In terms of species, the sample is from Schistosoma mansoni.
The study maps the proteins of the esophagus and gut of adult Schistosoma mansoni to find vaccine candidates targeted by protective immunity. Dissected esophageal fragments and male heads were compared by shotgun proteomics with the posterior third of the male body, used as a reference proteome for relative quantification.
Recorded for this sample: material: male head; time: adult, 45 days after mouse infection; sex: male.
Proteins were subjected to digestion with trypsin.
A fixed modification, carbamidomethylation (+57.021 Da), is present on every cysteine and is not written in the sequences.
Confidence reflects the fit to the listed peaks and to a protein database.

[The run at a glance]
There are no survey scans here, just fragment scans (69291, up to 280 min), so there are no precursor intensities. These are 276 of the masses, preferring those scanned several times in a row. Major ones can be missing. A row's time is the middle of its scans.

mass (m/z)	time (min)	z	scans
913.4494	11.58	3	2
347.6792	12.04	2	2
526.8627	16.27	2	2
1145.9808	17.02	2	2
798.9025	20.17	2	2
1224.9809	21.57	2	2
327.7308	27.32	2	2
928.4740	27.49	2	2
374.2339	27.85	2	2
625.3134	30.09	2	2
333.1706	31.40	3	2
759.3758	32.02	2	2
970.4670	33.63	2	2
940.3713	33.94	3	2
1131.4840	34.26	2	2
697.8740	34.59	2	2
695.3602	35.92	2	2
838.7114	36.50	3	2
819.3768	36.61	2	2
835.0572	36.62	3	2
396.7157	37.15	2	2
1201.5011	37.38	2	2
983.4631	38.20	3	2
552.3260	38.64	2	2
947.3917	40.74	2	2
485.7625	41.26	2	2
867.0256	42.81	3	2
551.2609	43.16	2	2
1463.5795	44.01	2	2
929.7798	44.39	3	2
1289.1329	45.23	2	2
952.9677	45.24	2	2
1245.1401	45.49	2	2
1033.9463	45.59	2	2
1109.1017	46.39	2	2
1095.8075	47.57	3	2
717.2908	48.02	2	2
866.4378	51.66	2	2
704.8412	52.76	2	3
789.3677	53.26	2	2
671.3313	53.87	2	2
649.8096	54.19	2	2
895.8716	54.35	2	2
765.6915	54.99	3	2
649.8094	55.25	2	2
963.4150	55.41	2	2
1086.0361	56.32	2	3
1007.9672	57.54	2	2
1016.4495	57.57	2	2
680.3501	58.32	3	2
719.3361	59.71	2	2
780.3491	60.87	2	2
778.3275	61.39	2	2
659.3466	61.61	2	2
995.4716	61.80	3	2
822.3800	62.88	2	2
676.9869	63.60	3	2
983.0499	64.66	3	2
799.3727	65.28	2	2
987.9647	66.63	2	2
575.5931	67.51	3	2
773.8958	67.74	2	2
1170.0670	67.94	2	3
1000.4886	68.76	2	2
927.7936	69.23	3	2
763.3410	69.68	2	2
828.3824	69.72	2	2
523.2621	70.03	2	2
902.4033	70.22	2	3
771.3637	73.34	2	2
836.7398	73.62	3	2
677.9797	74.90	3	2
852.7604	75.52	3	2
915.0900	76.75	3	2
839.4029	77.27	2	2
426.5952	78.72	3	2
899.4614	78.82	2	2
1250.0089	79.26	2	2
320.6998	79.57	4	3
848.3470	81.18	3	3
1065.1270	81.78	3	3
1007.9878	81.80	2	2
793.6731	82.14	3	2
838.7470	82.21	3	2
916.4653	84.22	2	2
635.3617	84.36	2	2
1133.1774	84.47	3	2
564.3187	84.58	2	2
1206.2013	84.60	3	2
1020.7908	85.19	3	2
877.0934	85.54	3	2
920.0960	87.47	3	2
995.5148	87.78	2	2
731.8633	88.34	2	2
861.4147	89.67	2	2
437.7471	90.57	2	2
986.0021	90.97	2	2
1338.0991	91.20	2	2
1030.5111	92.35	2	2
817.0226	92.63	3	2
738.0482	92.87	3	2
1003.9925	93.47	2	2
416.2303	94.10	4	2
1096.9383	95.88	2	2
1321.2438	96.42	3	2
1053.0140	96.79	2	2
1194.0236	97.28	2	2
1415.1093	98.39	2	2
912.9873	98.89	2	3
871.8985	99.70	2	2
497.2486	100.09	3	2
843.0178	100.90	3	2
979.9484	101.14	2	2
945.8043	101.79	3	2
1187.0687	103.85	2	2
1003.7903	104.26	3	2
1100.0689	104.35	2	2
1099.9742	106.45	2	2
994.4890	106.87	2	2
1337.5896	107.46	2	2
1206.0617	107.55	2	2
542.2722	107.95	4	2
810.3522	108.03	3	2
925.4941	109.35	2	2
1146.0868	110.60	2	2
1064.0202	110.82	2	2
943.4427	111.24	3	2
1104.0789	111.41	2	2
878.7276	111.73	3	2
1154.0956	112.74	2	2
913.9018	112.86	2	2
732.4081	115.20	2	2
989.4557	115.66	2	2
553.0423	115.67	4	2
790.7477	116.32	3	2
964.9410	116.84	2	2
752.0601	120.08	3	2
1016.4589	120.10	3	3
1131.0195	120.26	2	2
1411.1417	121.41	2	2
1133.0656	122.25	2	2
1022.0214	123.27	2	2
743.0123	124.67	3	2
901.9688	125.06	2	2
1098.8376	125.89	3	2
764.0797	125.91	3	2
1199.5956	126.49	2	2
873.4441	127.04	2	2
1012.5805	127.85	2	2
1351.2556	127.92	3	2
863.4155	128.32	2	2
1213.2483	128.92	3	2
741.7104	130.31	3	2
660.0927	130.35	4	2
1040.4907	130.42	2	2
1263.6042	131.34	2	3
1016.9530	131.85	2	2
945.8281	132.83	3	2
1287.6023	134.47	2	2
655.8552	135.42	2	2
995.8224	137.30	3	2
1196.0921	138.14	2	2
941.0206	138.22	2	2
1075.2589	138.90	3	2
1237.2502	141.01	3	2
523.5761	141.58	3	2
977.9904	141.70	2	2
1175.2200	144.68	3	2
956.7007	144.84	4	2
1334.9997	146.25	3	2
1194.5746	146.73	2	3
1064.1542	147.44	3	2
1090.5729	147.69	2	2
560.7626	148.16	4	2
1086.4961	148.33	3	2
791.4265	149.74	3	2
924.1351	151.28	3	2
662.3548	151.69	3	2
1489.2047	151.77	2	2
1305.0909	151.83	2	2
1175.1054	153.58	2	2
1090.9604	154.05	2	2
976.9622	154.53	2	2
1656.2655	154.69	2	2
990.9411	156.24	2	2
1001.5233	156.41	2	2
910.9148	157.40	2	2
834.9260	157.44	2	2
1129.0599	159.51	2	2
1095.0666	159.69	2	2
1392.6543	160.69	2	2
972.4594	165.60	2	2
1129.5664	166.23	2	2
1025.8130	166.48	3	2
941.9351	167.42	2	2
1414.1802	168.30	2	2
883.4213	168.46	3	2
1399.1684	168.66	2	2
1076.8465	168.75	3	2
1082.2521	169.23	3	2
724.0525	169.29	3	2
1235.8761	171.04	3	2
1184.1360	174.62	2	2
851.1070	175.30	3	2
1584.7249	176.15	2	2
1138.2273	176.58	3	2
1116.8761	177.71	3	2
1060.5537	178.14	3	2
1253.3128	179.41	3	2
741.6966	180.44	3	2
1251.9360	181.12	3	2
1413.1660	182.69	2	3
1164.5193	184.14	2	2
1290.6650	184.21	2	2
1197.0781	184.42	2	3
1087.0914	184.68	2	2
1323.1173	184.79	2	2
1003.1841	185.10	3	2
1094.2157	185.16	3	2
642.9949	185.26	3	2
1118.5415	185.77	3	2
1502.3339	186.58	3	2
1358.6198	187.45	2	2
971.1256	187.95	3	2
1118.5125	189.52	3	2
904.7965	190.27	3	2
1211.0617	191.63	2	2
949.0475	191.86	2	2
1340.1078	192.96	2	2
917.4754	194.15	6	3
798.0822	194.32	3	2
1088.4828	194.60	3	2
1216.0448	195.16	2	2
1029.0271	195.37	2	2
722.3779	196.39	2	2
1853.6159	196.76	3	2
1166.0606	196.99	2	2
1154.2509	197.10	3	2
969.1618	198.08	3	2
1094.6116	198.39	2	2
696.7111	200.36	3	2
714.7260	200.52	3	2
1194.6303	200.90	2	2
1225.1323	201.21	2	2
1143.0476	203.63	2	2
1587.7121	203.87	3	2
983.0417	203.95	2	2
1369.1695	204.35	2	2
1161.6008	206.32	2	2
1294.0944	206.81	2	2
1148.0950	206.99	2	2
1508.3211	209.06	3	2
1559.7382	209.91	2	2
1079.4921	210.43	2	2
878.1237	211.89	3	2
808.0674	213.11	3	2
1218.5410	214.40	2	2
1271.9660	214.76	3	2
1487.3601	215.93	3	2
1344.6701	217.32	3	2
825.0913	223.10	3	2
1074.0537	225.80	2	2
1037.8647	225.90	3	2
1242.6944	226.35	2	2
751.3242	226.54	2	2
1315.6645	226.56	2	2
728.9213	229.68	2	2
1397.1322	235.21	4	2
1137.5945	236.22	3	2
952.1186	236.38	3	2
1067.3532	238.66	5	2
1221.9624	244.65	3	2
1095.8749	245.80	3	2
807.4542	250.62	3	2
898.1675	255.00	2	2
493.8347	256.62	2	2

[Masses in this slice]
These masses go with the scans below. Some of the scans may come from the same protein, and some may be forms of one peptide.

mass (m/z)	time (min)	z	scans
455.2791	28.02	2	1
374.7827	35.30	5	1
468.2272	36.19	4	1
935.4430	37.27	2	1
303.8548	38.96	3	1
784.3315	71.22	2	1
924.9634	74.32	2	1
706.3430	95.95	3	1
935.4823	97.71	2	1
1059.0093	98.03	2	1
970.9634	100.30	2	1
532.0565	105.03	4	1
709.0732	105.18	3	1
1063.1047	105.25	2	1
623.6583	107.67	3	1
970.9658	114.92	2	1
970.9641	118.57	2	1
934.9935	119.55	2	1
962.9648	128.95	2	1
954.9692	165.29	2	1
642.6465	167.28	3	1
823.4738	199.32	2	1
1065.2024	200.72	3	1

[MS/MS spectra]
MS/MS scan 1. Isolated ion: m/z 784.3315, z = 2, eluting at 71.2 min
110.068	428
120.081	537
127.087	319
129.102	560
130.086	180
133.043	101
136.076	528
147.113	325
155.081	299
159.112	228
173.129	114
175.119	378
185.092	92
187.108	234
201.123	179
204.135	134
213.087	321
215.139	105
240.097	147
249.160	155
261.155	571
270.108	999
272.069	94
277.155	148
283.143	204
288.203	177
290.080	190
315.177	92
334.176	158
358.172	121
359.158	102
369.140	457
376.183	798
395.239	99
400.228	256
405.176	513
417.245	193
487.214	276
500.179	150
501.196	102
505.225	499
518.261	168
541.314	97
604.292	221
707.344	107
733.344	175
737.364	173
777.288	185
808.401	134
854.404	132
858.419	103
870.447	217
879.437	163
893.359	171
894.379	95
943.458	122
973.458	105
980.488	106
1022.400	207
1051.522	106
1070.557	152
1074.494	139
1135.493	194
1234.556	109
Candidates, best first:
- GPDYLECEVEN[+0.9840]GGK (99%)
Source protein: Pyruvate kinase (A0A3Q0KH21)
Marked peaks: y1 +K (147.113); y2 +G (204.135); y3 +G (261.155); y4 +N[+0.9840] (376.183); y5 +E (505.225); y6 +V (604.292); y7 +E (733.344); y8 +C (893.359); y9 +E (1022.400); y10 +L (1135.493); b2 +GP (155.081); b3 +D (270.108); y1-H2O (129.102); y1-NH3 (130.086); y2-NH3 (187.108); y4-H2O (358.172); y4-NH3 (359.158); y5-H2O (487.214); a2 (127.087); int. PD-CO (185.092); int. PD (213.087); int. YL-CO (249.160); int. EC-H2O (272.069); int. YL (277.155); int. EC (290.080); Imm-C(cam) (133.043); Imm-Y (136.076)

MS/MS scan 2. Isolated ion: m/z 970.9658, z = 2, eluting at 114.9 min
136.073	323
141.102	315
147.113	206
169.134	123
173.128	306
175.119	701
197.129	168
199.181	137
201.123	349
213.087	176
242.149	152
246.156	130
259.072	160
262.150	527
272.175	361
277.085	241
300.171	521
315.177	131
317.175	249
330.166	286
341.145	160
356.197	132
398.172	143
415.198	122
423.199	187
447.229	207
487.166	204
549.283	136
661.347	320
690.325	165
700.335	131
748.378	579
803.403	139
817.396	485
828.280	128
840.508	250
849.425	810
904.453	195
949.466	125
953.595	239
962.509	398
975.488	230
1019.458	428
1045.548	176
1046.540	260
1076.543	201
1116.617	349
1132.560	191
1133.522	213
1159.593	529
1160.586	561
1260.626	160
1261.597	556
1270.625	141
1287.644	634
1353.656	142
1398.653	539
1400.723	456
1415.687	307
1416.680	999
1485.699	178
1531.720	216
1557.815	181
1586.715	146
Candidates, best first:
- TVEM[+15.9949]LQNM[+15.9949]ITSGMNIAR (98%)
Source protein: Pyruvate kinase (A0A3Q0KH21)
Marked peaks: y1 +R (175.119); y2 +A (246.156); y6 (661.347); y7 +S (748.378); y8 +T (849.425); y9 +I (962.509); b2 +TV (201.123); b3 +E (330.166); y10-CH4SO (1045.548); y11-CH4SO (1159.593); y12-CH4SO (1287.644); y13-CH4SO (1400.723); b6-H2O (700.335); a2 (173.128)

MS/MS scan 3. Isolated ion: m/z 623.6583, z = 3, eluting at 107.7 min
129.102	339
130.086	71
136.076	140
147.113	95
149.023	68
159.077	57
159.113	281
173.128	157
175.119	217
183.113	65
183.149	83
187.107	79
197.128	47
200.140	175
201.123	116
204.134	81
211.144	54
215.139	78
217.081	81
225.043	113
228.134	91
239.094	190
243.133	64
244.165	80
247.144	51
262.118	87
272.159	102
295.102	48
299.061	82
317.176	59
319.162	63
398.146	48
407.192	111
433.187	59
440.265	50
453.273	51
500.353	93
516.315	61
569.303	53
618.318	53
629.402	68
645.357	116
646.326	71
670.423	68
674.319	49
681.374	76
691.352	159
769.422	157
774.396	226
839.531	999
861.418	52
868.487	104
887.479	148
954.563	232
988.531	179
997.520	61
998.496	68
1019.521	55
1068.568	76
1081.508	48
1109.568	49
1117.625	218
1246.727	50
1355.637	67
Candidates, best first:
- TGLINGSGTAEVSLEVGHK (90%)
Source protein: Pyruvate kinase (A0A3Q0KH21)
Marked peaks: y1 +K (147.113); y4 +VGH (440.265); y5 +E (569.303); y7 +SL (769.422); y8 +V (868.487); y9 +E (997.520); y10 +A (1068.568); b2 +TG (159.077); b3 +L (272.159); y1-H2O (129.102); y1-NH3 (130.086); a3 (244.165)

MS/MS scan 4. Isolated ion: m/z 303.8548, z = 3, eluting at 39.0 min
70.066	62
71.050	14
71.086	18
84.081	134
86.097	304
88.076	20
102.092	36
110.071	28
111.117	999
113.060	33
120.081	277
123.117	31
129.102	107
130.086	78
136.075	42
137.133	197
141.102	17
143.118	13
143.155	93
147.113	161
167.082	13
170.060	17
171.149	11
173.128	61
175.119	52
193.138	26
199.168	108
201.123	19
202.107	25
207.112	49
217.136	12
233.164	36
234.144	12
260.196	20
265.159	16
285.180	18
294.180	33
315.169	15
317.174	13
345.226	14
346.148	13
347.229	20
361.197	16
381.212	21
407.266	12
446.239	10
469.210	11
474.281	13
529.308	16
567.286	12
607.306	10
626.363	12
Candidates, best first:
- NIVHVLSK (65%)
- something unlisted (35%)
Source protein: Pyruvate kinase (A0A3Q0KH21), if the peptide is right
Marked peaks: y1 +K (147.113); y2 +S (234.144); y3 +L (347.229); y1-H2O (129.102); y1-NH3 (130.086); Imm-K-NH3 (84.081); Imm-L/I (86.097); Imm-H (110.071)

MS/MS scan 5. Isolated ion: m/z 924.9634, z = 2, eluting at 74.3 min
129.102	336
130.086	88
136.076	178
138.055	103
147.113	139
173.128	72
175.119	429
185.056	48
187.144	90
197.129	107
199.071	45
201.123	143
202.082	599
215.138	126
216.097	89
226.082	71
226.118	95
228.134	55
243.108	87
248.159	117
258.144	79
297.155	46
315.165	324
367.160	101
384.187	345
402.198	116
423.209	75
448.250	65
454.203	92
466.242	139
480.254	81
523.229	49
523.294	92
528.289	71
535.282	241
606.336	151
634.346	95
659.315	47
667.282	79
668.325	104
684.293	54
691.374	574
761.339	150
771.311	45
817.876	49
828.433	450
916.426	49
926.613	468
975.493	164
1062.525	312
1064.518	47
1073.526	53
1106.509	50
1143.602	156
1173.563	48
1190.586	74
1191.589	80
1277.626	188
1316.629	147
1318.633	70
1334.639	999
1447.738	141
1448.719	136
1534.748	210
Candidates, best first:
- SNLSIGSQSFHGVSSVSR (99%)
Source protein: Pyruvate kinase (A0A3Q0KH21)
Marked peaks: y1 +R (175.119); y4 +SVS (448.250); y5 +S (535.282); y6 +V (634.346); y7 +G (691.374); y8 +H (828.433); y9 +F (975.493); y10 +S (1062.525); y11 +Q (1190.586); y12 +S (1277.626); y13 +G (1334.639); y14 +I (1447.738); y15 +S (1534.748); b2 +SN (202.082); b3 +L (315.165); b4 +S (402.198); y11-NH3 (1173.563); y13-H2O (1316.629); y13-NH3^2 (659.315); b2-NH3 (185.056); b3-H2O (297.155); b4-H2O (384.187); int. LS-CO (173.128); int. LS (201.123); int. SQ (216.097); int. NL (228.134); int. SIG (258.144); y11+i (1191.589)

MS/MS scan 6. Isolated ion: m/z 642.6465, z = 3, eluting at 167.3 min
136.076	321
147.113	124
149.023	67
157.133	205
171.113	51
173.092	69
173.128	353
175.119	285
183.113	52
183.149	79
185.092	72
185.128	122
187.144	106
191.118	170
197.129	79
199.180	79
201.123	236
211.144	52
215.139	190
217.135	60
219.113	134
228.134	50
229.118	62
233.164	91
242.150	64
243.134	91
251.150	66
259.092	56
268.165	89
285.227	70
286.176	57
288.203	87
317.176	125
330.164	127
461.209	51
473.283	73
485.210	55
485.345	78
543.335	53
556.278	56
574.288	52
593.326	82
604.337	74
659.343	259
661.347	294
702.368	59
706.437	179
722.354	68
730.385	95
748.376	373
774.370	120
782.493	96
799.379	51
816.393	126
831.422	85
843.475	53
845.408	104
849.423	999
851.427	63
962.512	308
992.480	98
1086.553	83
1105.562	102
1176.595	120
Candidates, best first:
- TVEMLQNM[+15.9949]ITSGMNIAR via the M+1 peak (98%)
Source protein: Pyruvate kinase (A0A3Q0KH21)
Marked peaks: y1 +R (175.119); y4 +NIA (473.283); y6 +GM (661.347); y7 +S (748.376); y8 +T (849.423); y9 +I (962.512); b2 +TV (201.123); b3 +E (330.164); b4 +M (461.209); b5 +L (574.288); b7 +QN (816.393); y8-H2O (831.422); b2-H2O (183.113); b5-H2O (556.278); a2 (173.128); int. IA-CO (157.133); int. IA (185.128); int. IT-CO (187.144); int. IT-H2O (197.129); int. IT (215.139); int. NI (228.134); int. VE (229.118); int. LQ (242.150)

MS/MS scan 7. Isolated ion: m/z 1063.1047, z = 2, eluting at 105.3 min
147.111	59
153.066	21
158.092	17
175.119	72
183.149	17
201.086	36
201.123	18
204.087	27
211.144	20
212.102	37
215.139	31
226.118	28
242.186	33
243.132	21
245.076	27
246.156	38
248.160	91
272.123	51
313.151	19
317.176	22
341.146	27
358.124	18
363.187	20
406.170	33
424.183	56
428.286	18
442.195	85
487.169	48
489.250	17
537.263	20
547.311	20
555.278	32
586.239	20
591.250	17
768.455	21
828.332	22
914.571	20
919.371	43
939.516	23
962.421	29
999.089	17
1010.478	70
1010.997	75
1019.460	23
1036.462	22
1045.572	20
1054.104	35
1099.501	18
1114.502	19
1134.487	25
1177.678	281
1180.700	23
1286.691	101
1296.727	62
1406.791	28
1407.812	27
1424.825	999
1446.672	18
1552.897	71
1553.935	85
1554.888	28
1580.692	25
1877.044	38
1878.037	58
Candidates, best first:
- EAASTLKPFPRPIGIALDTK (90%)
Source protein: Pyruvate kinase (A0A3Q0KH21)
Marked peaks: y1 +K (147.111); y2 +T (248.160); y3 +D (363.187); y5 +AL (547.311); y11 (1180.700); y13 +PF (1424.825); y14 +K (1552.897); b2 +EA (201.086); b3 +A (272.123); b18 (1878.037); b18^2 (939.516); y13-H2O (1406.791); y13-NH3 (1407.812); y14-NH3^2 (768.455); b4-H2O (341.146); b5-H2O (442.195); b6-H2O (555.278); parent-H2O^2 (1054.104); int. PI-CO (183.149); int. PI (211.144); int. TL (215.139); int. LK (242.186)

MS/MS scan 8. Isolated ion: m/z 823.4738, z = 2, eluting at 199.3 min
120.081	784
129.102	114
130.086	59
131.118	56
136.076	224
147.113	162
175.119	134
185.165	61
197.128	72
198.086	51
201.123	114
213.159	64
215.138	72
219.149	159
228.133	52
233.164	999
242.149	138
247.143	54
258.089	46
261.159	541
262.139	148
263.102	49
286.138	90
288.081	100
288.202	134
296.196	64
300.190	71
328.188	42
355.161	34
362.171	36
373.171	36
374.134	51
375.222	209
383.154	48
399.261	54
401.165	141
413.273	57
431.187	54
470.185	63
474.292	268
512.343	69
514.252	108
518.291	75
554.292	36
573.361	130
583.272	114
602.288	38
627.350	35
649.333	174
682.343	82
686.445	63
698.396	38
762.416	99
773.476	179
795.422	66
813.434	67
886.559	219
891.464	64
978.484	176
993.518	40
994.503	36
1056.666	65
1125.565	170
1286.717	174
Candidates, best first:
- IFVDDGLLSLVVLDK (99%)
Source protein: Pyruvate kinase (A0A3Q0KH21)
Marked peaks: y1 +K (147.113); y2 +D (262.139); y3 +L (375.222); y4 +V (474.292); y5 +V (573.361); y6 +L (686.445); y7 +S (773.476); y8 +L (886.559); y10 +GL (1056.666); y12 +DD (1286.717); b2 +IF (261.159); y1-H2O (129.102); y1-NH3 (130.086); a2 (233.164); int. LV-CO (185.165); int. LS (201.123); int. LV (213.159); int. FV-CO (219.149); int. FV (247.143); int. DGL (286.138); int. DDG (288.081); int. SLV (300.190); int. VLD (328.188); int. FVD (362.171); int. SLVV (399.261); int. DDGL (401.165); int. LSLV (413.273); Imm-F (120.081)

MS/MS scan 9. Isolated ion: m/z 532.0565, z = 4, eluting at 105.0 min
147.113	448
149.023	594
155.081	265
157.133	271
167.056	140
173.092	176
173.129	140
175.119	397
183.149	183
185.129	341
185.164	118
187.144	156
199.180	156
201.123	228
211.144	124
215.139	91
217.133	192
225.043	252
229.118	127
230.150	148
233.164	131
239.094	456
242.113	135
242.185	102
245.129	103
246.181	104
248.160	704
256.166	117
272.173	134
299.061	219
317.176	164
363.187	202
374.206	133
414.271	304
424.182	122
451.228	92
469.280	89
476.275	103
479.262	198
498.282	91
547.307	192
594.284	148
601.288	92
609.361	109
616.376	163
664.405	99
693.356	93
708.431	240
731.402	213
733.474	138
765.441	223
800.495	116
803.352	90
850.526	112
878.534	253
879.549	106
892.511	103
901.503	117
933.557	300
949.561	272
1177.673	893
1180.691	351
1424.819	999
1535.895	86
Same neutral mass as scan 7, in a different charge state and at about the same time. Shared peaks include scan 7's y1, y2, y3, y5, y11 and y13.
Candidates, best first:
- EAASTLKPFPRPIGIALDTK (90%)
Source protein: Pyruvate kinase (A0A3Q0KH21)
Marked peaks: y1 +K (147.113); y2 +T (248.160); y3 +D (363.187); y4 +L (476.275); y5 +A (547.307); y11 (1180.691); y13 +PF (1424.819); y2-H2O (230.150); y14-NH3 (1535.895); a2 (173.092); int. PFPR (498.282)

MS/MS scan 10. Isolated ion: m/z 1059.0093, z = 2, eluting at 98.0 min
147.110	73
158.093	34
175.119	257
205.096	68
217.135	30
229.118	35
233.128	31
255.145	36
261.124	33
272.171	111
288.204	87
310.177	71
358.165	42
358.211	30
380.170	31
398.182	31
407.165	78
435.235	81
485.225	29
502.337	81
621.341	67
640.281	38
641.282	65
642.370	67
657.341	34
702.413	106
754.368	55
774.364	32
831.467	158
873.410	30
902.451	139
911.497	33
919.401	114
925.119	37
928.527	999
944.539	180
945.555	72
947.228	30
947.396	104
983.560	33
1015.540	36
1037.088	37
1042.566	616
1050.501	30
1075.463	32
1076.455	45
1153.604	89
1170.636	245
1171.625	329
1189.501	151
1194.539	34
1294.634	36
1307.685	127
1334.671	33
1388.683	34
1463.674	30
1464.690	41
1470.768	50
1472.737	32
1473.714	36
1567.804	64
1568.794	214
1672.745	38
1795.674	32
Candidates, best first:
- FGEESPYHQNPPLSVYPR (99%)
Source protein: Pyruvate kinase (A0A3Q0KH21)
Marked peaks: y1 +R (175.119); y2 +P (272.171); y3 +Y (435.235); y5 +SV (621.341); y7 +PL (831.467); y8 +P (928.527); y9 +N (1042.566); y10 +Q (1170.636); y11 +H (1307.685); y12 +Y (1470.768); y13 +P (1567.804); b2 +FG (205.096); b8 (947.396); b9 +Q (1075.463); b10 +N (1189.501); y1-NH3 (158.093); y2-NH3 (255.145); y8-NH3 (911.497); y10-NH3 (1153.604); a8 (919.401); parent-NH3^2 (1050.501); int. PY-CO (233.128); int. PY (261.124); int. HQN (380.170); int. PYH (398.182); int. PYHQN (640.281)

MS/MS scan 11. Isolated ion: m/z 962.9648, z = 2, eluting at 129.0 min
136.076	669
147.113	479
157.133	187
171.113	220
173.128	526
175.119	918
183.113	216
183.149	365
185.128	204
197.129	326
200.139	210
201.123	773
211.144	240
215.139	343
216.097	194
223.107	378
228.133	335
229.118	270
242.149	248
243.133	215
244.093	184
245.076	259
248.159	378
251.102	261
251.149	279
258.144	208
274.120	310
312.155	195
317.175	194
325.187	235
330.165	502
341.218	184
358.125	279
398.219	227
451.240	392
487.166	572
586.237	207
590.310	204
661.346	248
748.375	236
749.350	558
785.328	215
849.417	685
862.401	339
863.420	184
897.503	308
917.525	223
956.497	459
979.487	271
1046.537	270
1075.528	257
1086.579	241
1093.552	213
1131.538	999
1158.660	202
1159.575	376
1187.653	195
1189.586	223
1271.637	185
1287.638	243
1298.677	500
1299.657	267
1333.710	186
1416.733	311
Compared with scan 2, the neutral mass is about 16.00 Da lighter. Recurring here: scan 2's b2, b3, y1, y6, y7 and y8.
Candidates, best first:
- TVEM[+15.9949]LQNMITSGMNIAR (55%)
- TVEMLQNM[+15.9949]ITSGMNIAR (35%)
Same sequence; the site is what is uncertain.
Source protein: Pyruvate kinase (A0A3Q0KH21)
Marked peaks, taking the likeliest candidate: y1 +R (175.119); y6 (661.346); y7 +S (748.375); y8 +T (849.417); y10 +MI (1093.552); b2 +TV (201.123); b3 +E (330.165); y10-H2O (1075.528); y11-H2O (1189.586); b2-H2O (183.113); b3-H2O (312.155); a2 (173.128)

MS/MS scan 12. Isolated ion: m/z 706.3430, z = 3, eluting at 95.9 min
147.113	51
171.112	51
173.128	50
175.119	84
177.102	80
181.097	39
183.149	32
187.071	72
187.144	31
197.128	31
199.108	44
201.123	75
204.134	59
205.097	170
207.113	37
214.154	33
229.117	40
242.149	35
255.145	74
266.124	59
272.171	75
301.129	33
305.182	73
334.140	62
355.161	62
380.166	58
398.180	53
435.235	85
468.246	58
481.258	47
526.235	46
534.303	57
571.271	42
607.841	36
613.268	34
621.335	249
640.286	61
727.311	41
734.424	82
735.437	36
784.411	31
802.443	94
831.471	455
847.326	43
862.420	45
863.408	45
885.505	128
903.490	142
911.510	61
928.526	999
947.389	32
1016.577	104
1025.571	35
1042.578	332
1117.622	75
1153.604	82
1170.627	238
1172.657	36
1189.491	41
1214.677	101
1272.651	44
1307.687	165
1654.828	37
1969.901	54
The same neutral mass as scan 10, in a different charge state, but 2 min earlier. The peaks in common include scan 10's y1, y2, y3, y5, y7, y8, y10 and y11.
Candidates, best first:
- FGEESPYHQNPPLSVYPR (99%)
Source protein: Pyruvate kinase (A0A3Q0KH21)
Marked peaks: y1 +R (175.119); y2 +P (272.171); y3 +Y (435.235); y4 +V (534.303); y5 +S (621.335); y6 +L (734.424); y7 +P (831.471); y8 +P (928.526); y10 +QN (1170.627); y11 +H (1307.687); y13^2 +PY (784.411); y14 +S (1654.828); b2 +FG (205.097); b3 +E (334.140); b8 (947.389); b10 +QN (1189.491); y2-NH3 (255.145); y10-NH3 (1153.604); a2 (177.102); int. LS-CO (173.128); int. GE (187.071); int. LS (201.123); int. HQ (266.124); int. YH (301.129); int. HQN (380.166); int. PYH (398.180); int. PYHQN (640.286)

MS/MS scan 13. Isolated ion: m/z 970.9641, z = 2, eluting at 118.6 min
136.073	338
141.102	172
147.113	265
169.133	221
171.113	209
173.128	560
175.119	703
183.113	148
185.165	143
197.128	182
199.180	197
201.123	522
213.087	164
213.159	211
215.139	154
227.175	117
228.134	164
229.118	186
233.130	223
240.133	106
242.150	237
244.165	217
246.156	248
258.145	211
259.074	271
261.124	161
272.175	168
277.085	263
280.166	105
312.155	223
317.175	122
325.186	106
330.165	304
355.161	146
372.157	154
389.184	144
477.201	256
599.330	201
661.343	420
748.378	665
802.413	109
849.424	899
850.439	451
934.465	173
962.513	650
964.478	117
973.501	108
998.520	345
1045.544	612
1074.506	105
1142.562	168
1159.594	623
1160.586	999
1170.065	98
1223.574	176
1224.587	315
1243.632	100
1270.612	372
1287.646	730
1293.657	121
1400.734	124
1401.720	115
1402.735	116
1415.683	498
Same precursor as scan 2, but 4 min later. The peaks in common include scan 2's b2, b3, y1, y2, y6, y7, y8 and y9.
Candidates, best first:
- TVEM[+15.9949]LQNM[+15.9949]ITSGMNIAR (99%)
Source protein: Pyruvate kinase (A0A3Q0KH21)
Marked peaks: y1 +R (175.119); y2 +A (246.156); y6 (661.343); y7 +S (748.378); y8 +T (849.424); y9 +I (962.513); y11 +NM[+15.9949] (1223.574); b2 +TV (201.123); b3 +E (330.165); b4 +M[+15.9949] (477.201); y10-CH4SO (1045.544); y11-CH4SO (1159.594); y12-CH4SO (1287.646); y13-CH4SO (1400.734); b2-H2O (183.113); b3-H2O (312.155); b9-H2O (1074.506); a2 (173.128); int. M[+15.9949]LQ (389.184)

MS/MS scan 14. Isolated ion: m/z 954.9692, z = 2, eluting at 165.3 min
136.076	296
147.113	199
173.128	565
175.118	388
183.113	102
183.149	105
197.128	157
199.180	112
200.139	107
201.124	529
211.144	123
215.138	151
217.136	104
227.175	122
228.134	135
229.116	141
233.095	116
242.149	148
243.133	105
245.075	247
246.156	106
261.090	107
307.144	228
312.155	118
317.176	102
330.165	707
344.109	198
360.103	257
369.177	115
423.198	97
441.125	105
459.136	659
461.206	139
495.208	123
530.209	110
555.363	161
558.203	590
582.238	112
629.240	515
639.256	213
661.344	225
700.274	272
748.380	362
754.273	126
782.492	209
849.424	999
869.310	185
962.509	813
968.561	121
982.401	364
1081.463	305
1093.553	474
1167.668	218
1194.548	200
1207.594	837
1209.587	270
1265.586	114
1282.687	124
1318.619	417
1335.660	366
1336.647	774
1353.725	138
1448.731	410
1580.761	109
Against scan 13, the neutral mass is about 31.99 Da lighter. Recurring here: that scan's b2, b3, y1, y2, y6, y7, y8 and y9.
Candidates, best first:
- TVEMLQNMITSGMNIAR (99%)
Source protein: Pyruvate kinase (A0A3Q0KH21)
Marked peaks: y1 +R (175.118); y2 +A (246.156); y6 (661.344); y7 +S (748.380); y8 +T (849.424); y9 +I (962.509); y10 +M (1093.553); y11 +N (1207.594); y12 +Q (1335.660); y13 +L (1448.731); b2 +TV (201.124); b3 +E (330.165); b4 +M (461.206); y12-NH3 (1318.619); b2-H2O (183.113); b3-H2O (312.155); a2 (173.128); int. IT-H2O (197.128); int. NI-CO (200.139); int. IT (215.138); int. NI (228.134); int. VE (229.116); int. EM-CO (233.095); int. LQ (242.149); int. EM (261.090)

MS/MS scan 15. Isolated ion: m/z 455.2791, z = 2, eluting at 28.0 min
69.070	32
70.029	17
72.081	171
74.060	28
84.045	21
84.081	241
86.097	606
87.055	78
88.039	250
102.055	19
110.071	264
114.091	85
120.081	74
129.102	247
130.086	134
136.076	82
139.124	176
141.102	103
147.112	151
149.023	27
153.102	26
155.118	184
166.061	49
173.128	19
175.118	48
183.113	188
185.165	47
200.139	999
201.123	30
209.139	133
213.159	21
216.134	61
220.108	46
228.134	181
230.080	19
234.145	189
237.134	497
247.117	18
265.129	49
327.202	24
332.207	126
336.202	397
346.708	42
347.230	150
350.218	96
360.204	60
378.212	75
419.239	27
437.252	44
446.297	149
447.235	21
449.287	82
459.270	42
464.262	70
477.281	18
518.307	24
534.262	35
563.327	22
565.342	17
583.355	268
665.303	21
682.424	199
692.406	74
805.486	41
Candidates, best first:
- NIVHVLSK (99%)
Source protein: Pyruvate kinase (A0A3Q0KH21)
Marked peaks: y1 +K (147.112); y2 +S (234.145); y3 +L (347.230); y4 +V (446.297); y5 +H (583.355); y6 +V (682.424); b2 +NI (228.134); b3 +V (327.202); b4 +H (464.262); b5 +V (563.327); y1-H2O (129.102); y1-NH3 (130.086); y2-H2O (216.134); y5-H2O (565.342); b4-NH3 (447.235); a1 (87.055); a2 (200.139); int. LS-CO (173.128); int. LS-H2O (183.113); int. IV-CO (185.165); int. LS (201.123); int. VH-CO (209.139); int. IV (213.159); int. VH (237.134); int. VHV (336.202); int. IVH (350.218); int. HVLS (437.252); int. IVHV (449.287); Imm-V (72.081); Imm-K-NH3 (84.081); Imm-L/I (86.097); Imm-H (110.071)

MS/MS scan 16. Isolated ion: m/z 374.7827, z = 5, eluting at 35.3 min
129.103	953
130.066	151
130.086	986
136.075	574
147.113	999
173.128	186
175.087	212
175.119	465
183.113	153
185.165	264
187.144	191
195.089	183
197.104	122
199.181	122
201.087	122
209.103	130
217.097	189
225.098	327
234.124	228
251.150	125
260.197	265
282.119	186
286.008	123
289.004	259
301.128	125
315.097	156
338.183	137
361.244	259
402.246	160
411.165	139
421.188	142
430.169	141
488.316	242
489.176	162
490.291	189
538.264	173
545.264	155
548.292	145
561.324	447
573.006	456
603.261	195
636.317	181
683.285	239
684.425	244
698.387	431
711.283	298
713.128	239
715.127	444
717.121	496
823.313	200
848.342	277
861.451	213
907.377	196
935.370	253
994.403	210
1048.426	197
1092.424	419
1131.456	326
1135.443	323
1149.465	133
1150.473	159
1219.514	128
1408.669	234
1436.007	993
Candidates, best first:
- LNFSHGSHEYHAETIK (99%)
Source protein: Pyruvate kinase (A0A3Q0KH21)
Marked peaks: y1 +K (147.113); y2 +I (260.197); y3 +T (361.244); y4 +E (490.291); y5 +A (561.324); y6 +H (698.387); y7 +Y (861.451); y12 (1408.669); y1-H2O (129.103); y1-NH3 (130.086); int. SHG (282.119); int. GSHE (411.165); Imm-Y (136.075)

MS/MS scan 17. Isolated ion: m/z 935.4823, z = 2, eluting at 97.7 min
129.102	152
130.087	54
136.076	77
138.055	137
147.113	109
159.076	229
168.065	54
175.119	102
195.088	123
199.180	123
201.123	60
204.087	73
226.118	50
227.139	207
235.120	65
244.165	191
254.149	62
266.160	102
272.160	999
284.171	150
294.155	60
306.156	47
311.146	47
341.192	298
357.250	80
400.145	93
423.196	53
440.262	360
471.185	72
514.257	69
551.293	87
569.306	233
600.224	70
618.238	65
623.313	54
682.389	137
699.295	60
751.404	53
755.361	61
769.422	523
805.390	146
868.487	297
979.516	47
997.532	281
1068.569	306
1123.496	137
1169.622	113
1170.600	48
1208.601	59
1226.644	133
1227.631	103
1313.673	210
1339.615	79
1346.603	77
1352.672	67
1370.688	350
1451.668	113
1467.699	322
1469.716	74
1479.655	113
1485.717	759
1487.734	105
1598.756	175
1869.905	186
Compared with scan 3, this peptide measures about 1.00 Da heavier. Recurring here: that scan's b3, y1, y4, y5, y7, y8, y9 and y10.
Candidates, best first:
- TGLIN[+0.9840]GSGTAEVSLEVGHK (99%)
Source protein: Pyruvate kinase (A0A3Q0KH21)
Marked peaks: y1 +K (147.113); y2 +H (284.171); y3 +G (341.192); y4 +V (440.262); y5 +E (569.306); y6 +L (682.389); y7 +S (769.422); y8 +V (868.487); y9 +E (997.532); y10 +A (1068.569); y11 +T (1169.622); y12 +G (1226.644); y13 +S (1313.673); y14 +G (1370.688); y15 +N[+0.9840] (1485.717); b2 +TG (159.076); b3 +L (272.160); y1-H2O (129.102); y1-NH3 (130.087); y2-H2O (266.160); y5-H2O (551.293); y7-H2O (751.404); y9-H2O (979.516); y14-H2O (1352.672); y15-H2O (1467.699); b3-H2O (254.149); a3 (244.165); int. GH (195.088); int. SL (201.123); int. VGH (294.155); int. EVGH (423.196)

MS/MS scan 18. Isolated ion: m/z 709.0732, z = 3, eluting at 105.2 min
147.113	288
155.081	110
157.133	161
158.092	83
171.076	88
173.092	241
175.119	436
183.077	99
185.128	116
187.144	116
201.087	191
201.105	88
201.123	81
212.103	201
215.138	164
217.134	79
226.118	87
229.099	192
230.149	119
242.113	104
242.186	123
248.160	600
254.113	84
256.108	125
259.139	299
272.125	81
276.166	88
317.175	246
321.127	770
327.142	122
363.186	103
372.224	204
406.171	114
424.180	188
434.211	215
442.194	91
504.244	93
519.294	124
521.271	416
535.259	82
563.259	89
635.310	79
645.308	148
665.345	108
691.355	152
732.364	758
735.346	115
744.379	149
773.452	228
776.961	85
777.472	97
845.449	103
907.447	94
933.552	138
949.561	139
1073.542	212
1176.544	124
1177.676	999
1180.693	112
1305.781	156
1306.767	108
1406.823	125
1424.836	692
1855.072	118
Same neutral mass as scan 9, at another charge and at about the same time. The peaks in common include scan 9's y1, y2, y3, y11 and y13.
Candidates, best first:
- EAASTLKPFPRPIGIALDTK (90%)
Source protein: Pyruvate kinase (A0A3Q0KH21)
Marked peaks: y1 +K (147.113); y2 +T (248.160); y3 +D (363.186); y11 (1180.693); y13 +PF (1424.836); y14^2 +K (776.961); b2 +EA (201.087); b3 +A (272.125); y2-H2O (230.149); y13-H2O (1406.823); b2-H2O (183.077); b3-H2O (254.113); b5-H2O (442.194); a2 (173.092)

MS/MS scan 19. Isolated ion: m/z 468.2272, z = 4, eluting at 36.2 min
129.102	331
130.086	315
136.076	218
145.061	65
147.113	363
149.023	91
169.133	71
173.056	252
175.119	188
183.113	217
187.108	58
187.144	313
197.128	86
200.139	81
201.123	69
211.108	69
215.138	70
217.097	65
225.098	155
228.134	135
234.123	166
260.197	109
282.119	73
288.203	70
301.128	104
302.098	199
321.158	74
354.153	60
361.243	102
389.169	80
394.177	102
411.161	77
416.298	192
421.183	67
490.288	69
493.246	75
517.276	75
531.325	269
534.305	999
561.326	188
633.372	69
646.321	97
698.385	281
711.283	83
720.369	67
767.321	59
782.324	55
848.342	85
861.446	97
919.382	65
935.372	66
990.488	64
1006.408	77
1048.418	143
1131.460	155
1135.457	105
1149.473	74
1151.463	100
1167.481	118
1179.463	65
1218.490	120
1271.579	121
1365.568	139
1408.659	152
Same neutral mass as scan 16, at another charge. Shared peaks include that scan's y1, y2, y3, y4, y5, y6, y7 and y12.
Candidates, best first:
- LNFSHGSHEYHAETIK (99%)
Source protein: Pyruvate kinase (A0A3Q0KH21)
Marked peaks: y1 +K (147.113); y2 +I (260.197); y3 +T (361.243); y4 +E (490.288); y5 +A (561.326); y6 +H (698.385); y7 +Y (861.446); y8 +E (990.488); y12 (1408.659); b2 +LN (228.134); y1-H2O (129.102); y1-NH3 (130.086); b2-NH3 (211.108); a2 (200.139); int. SHG (282.119); int. GSHE (411.161); Imm-Y (136.076)

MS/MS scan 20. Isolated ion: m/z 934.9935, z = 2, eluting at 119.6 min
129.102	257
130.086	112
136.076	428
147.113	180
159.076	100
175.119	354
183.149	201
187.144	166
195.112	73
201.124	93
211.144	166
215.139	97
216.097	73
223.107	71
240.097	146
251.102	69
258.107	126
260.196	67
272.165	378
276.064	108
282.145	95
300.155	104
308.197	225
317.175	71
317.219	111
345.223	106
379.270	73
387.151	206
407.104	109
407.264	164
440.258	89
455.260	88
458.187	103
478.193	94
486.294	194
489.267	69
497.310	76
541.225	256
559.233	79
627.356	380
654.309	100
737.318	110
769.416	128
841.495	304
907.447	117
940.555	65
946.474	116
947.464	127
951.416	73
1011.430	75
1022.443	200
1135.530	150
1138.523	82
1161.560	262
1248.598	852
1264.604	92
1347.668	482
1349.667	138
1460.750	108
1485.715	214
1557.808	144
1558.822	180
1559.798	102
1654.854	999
The same neutral mass as scan 3, at another charge, but 12 min later. The peaks in common include scan 3's b2, b3, y1, y4 and y7.
Candidates, best first:
- TGLINGSGTAEVSLEVGHK (90%)
Source protein: Pyruvate kinase (A0A3Q0KH21)
Marked peaks: y1 +K (147.113); y4 +VGH (440.258); y7 +SLE (769.416); b2 +TG (159.076); b3 +L (272.165); y1-H2O (129.102); y1-NH3 (130.086)

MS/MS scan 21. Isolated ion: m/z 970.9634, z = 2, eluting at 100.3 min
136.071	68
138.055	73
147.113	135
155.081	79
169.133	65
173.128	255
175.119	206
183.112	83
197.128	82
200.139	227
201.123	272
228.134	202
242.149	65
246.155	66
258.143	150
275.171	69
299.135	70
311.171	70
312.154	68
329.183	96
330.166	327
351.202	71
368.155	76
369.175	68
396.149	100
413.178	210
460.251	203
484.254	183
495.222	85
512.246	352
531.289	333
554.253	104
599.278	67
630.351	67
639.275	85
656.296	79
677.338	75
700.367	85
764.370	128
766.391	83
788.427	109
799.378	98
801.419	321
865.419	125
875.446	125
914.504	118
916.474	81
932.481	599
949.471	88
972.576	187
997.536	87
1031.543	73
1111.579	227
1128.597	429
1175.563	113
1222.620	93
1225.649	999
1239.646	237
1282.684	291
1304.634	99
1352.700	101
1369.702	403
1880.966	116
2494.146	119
Same precursor as scan 13, but 18 min earlier. A modification may sit on another residue here, which would move the fragments between the two sites. The peaks in common include that scan's b2, b3, y1 and y2.
Candidates, best first:
- TVEMLQNM[+15.9949]ITSGM[+15.9949]NIAR (85%)
- something unlisted (15%)
Source protein: Pyruvate kinase (A0A3Q0KH21)
Marked peaks: y1 +R (175.119); y2 +A (246.155); y6 (677.338); y7 +S (764.370); y8 +T (865.419); b2 +TV (201.123); b3 +E (330.166); y8-CH4SO (801.419); y9-CH4SO (914.504); b2-H2O (183.112); b3-H2O (312.154); a2 (173.128)

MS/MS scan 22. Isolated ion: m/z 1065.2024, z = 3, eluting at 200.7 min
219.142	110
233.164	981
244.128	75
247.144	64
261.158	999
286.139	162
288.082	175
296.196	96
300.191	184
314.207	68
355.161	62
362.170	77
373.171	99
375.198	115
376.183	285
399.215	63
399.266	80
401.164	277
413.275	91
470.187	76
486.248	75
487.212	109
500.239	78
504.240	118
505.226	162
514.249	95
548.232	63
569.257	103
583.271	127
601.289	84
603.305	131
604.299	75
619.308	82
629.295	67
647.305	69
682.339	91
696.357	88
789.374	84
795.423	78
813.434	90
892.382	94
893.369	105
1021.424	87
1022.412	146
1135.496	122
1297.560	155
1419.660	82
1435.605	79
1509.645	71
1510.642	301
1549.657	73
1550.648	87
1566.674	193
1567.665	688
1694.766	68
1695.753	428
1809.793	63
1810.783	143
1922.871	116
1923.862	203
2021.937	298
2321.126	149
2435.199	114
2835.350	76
Relative to scan 8, the neutral mass is about 1547.65 Da heavier. Shared peaks include that scan's b2. Moved by the same mass: that scan's y1 to 1694.766 (y15 here), y2 to 1809.793 (y16 here), y3 to 1922.871 (y17 here), y4 to 2021.937 (y18 here), y7 to 2321.126 (y21 here).
Candidates, best first:
- IFVDDGLLSLVVLDKGPDYLECEVENGGK (98%)
Source protein: Pyruvate kinase (A0A3Q0KH21)
Marked peaks: y4 (375.198); y5 +E (504.240); y6 +V (603.305); y8 +CE (892.382); y9 +E (1021.424); y11 +YL (1297.560); y13 +PD (1509.645); y14 +G (1566.674); y15 +K (1694.766); y16 +D (1809.793); y17 +L (1922.871); y18 +V (2021.937); y21 +SLV (2321.126); b2 +IF (261.158); b6 (647.305); y3-NH3 (244.128); y5-NH3 (487.212); y14-NH3 (1549.657); b6-H2O (629.295); a2 (233.164); a6 (619.308); int. FV (247.144); int. DGL (286.139); int. DDG (288.082); int. LLS-H2O (296.196); int. SLV (300.191); int. LLS (314.207); int. FVD (362.170); int. DDGL (401.164); int. LSLV (413.275); y14-NH3+i (1550.648); y17+i (1923.862)

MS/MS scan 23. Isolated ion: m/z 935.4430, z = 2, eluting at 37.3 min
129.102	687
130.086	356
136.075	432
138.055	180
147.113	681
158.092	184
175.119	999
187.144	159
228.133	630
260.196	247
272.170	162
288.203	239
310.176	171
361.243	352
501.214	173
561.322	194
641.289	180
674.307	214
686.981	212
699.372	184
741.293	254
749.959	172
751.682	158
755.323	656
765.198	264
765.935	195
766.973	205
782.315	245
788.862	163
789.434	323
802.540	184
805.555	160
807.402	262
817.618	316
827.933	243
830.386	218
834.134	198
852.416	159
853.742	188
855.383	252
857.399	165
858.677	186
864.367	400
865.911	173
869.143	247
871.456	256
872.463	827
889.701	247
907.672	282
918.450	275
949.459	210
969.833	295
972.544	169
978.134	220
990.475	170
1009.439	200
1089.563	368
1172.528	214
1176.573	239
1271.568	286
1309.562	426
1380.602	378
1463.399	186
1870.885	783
Same neutral mass as scan 16, in a different charge state, but 2 min later. The peaks in common include scan 16's y1, y2, y3 and y5.
Candidates, best first:
- LNFSHGSHEYHAETIK (99%)
Source protein: Pyruvate kinase (A0A3Q0KH21)
Marked peaks: y1 +K (147.113); y2 +I (260.196); y3 +T (361.243); y5 +AE (561.322); y8 +EYH (990.475); b2 +LN (228.133); b9 (1009.439); b10 +Y (1172.528); b11 +H (1309.562); b12 +A (1380.602); b13^2 +E (755.323); y1-H2O (129.102); y1-NH3 (130.086); Imm-Y (136.075)

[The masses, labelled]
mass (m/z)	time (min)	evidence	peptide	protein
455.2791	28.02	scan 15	NIVHVLSK	Pyruvate kinase (A0A3Q0KH21)
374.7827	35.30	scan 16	LNFSHGSHEYHAETIK	Pyruvate kinase (A0A3Q0KH21)
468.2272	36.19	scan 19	LNFSHGSHEYHAETIK	Pyruvate kinase (A0A3Q0KH21)
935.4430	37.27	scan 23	LNFSHGSHEYHAETIK	Pyruvate kinase (A0A3Q0KH21)
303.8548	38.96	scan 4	NIVHVLSK (uncertain)	Pyruvate kinase (A0A3Q0KH21), if the peptide is right
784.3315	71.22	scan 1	GPDYLECEVEN[+0.9840]GGK	Pyruvate kinase (A0A3Q0KH21)
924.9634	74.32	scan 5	SNLSIGSQSFHGVSSVSR	Pyruvate kinase (A0A3Q0KH21)
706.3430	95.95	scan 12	FGEESPYHQNPPLSVYPR	Pyruvate kinase (A0A3Q0KH21)
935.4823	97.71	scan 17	TGLIN[+0.9840]GSGTAEVSLEVGHK	Pyruvate kinase (A0A3Q0KH21)
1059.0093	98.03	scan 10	FGEESPYHQNPPLSVYPR	Pyruvate kinase (A0A3Q0KH21)
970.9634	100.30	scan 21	TVEMLQNM[+15.9949]ITSGM[+15.9949]NIAR	Pyruvate kinase (A0A3Q0KH21)
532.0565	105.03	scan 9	EAASTLKPFPRPIGIALDTK	Pyruvate kinase (A0A3Q0KH21)
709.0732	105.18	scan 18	EAASTLKPFPRPIGIALDTK	Pyruvate kinase (A0A3Q0KH21)
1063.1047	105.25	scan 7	EAASTLKPFPRPIGIALDTK	Pyruvate kinase (A0A3Q0KH21)
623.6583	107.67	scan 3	TGLINGSGTAEVSLEVGHK	Pyruvate kinase (A0A3Q0KH21)
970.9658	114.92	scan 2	TVEM[+15.9949]LQNM[+15.9949]ITSGMNIAR	Pyruvate kinase (A0A3Q0KH21)
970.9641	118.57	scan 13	TVEM[+15.9949]LQNM[+15.9949]ITSGMNIAR	Pyruvate kinase (A0A3Q0KH21)
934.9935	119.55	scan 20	TGLINGSGTAEVSLEVGHK	Pyruvate kinase (A0A3Q0KH21)
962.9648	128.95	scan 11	TVEM[+15.9949]LQNMITSGMNIAR (site uncertain)	Pyruvate kinase (A0A3Q0KH21)
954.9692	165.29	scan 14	TVEMLQNMITSGMNIAR	Pyruvate kinase (A0A3Q0KH21)
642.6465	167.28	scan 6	TVEMLQNM[+15.9949]ITSGMNIAR via the M+1 peak	Pyruvate kinase (A0A3Q0KH21)
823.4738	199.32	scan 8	IFVDDGLLSLVVLDK	Pyruvate kinase (A0A3Q0KH21)
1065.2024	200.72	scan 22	IFVDDGLLSLVVLDKGPDYLECEVENGGK	Pyruvate kinase (A0A3Q0KH21)

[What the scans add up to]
- Scans 1, 2, 3, 5, 6, 7, 8, 9, 10, 11, 12, 13, 14, 15, 16, 17, 18, 19, 20, 21, 22 and 23: 10 peptides of Pyruvate kinase (A0A3Q0KH21). These scans cover residues 4-39, 72-104, 108-127, 133-151, 175-182 and 186-214 of its 561 residues. Scan 4 may belong here too.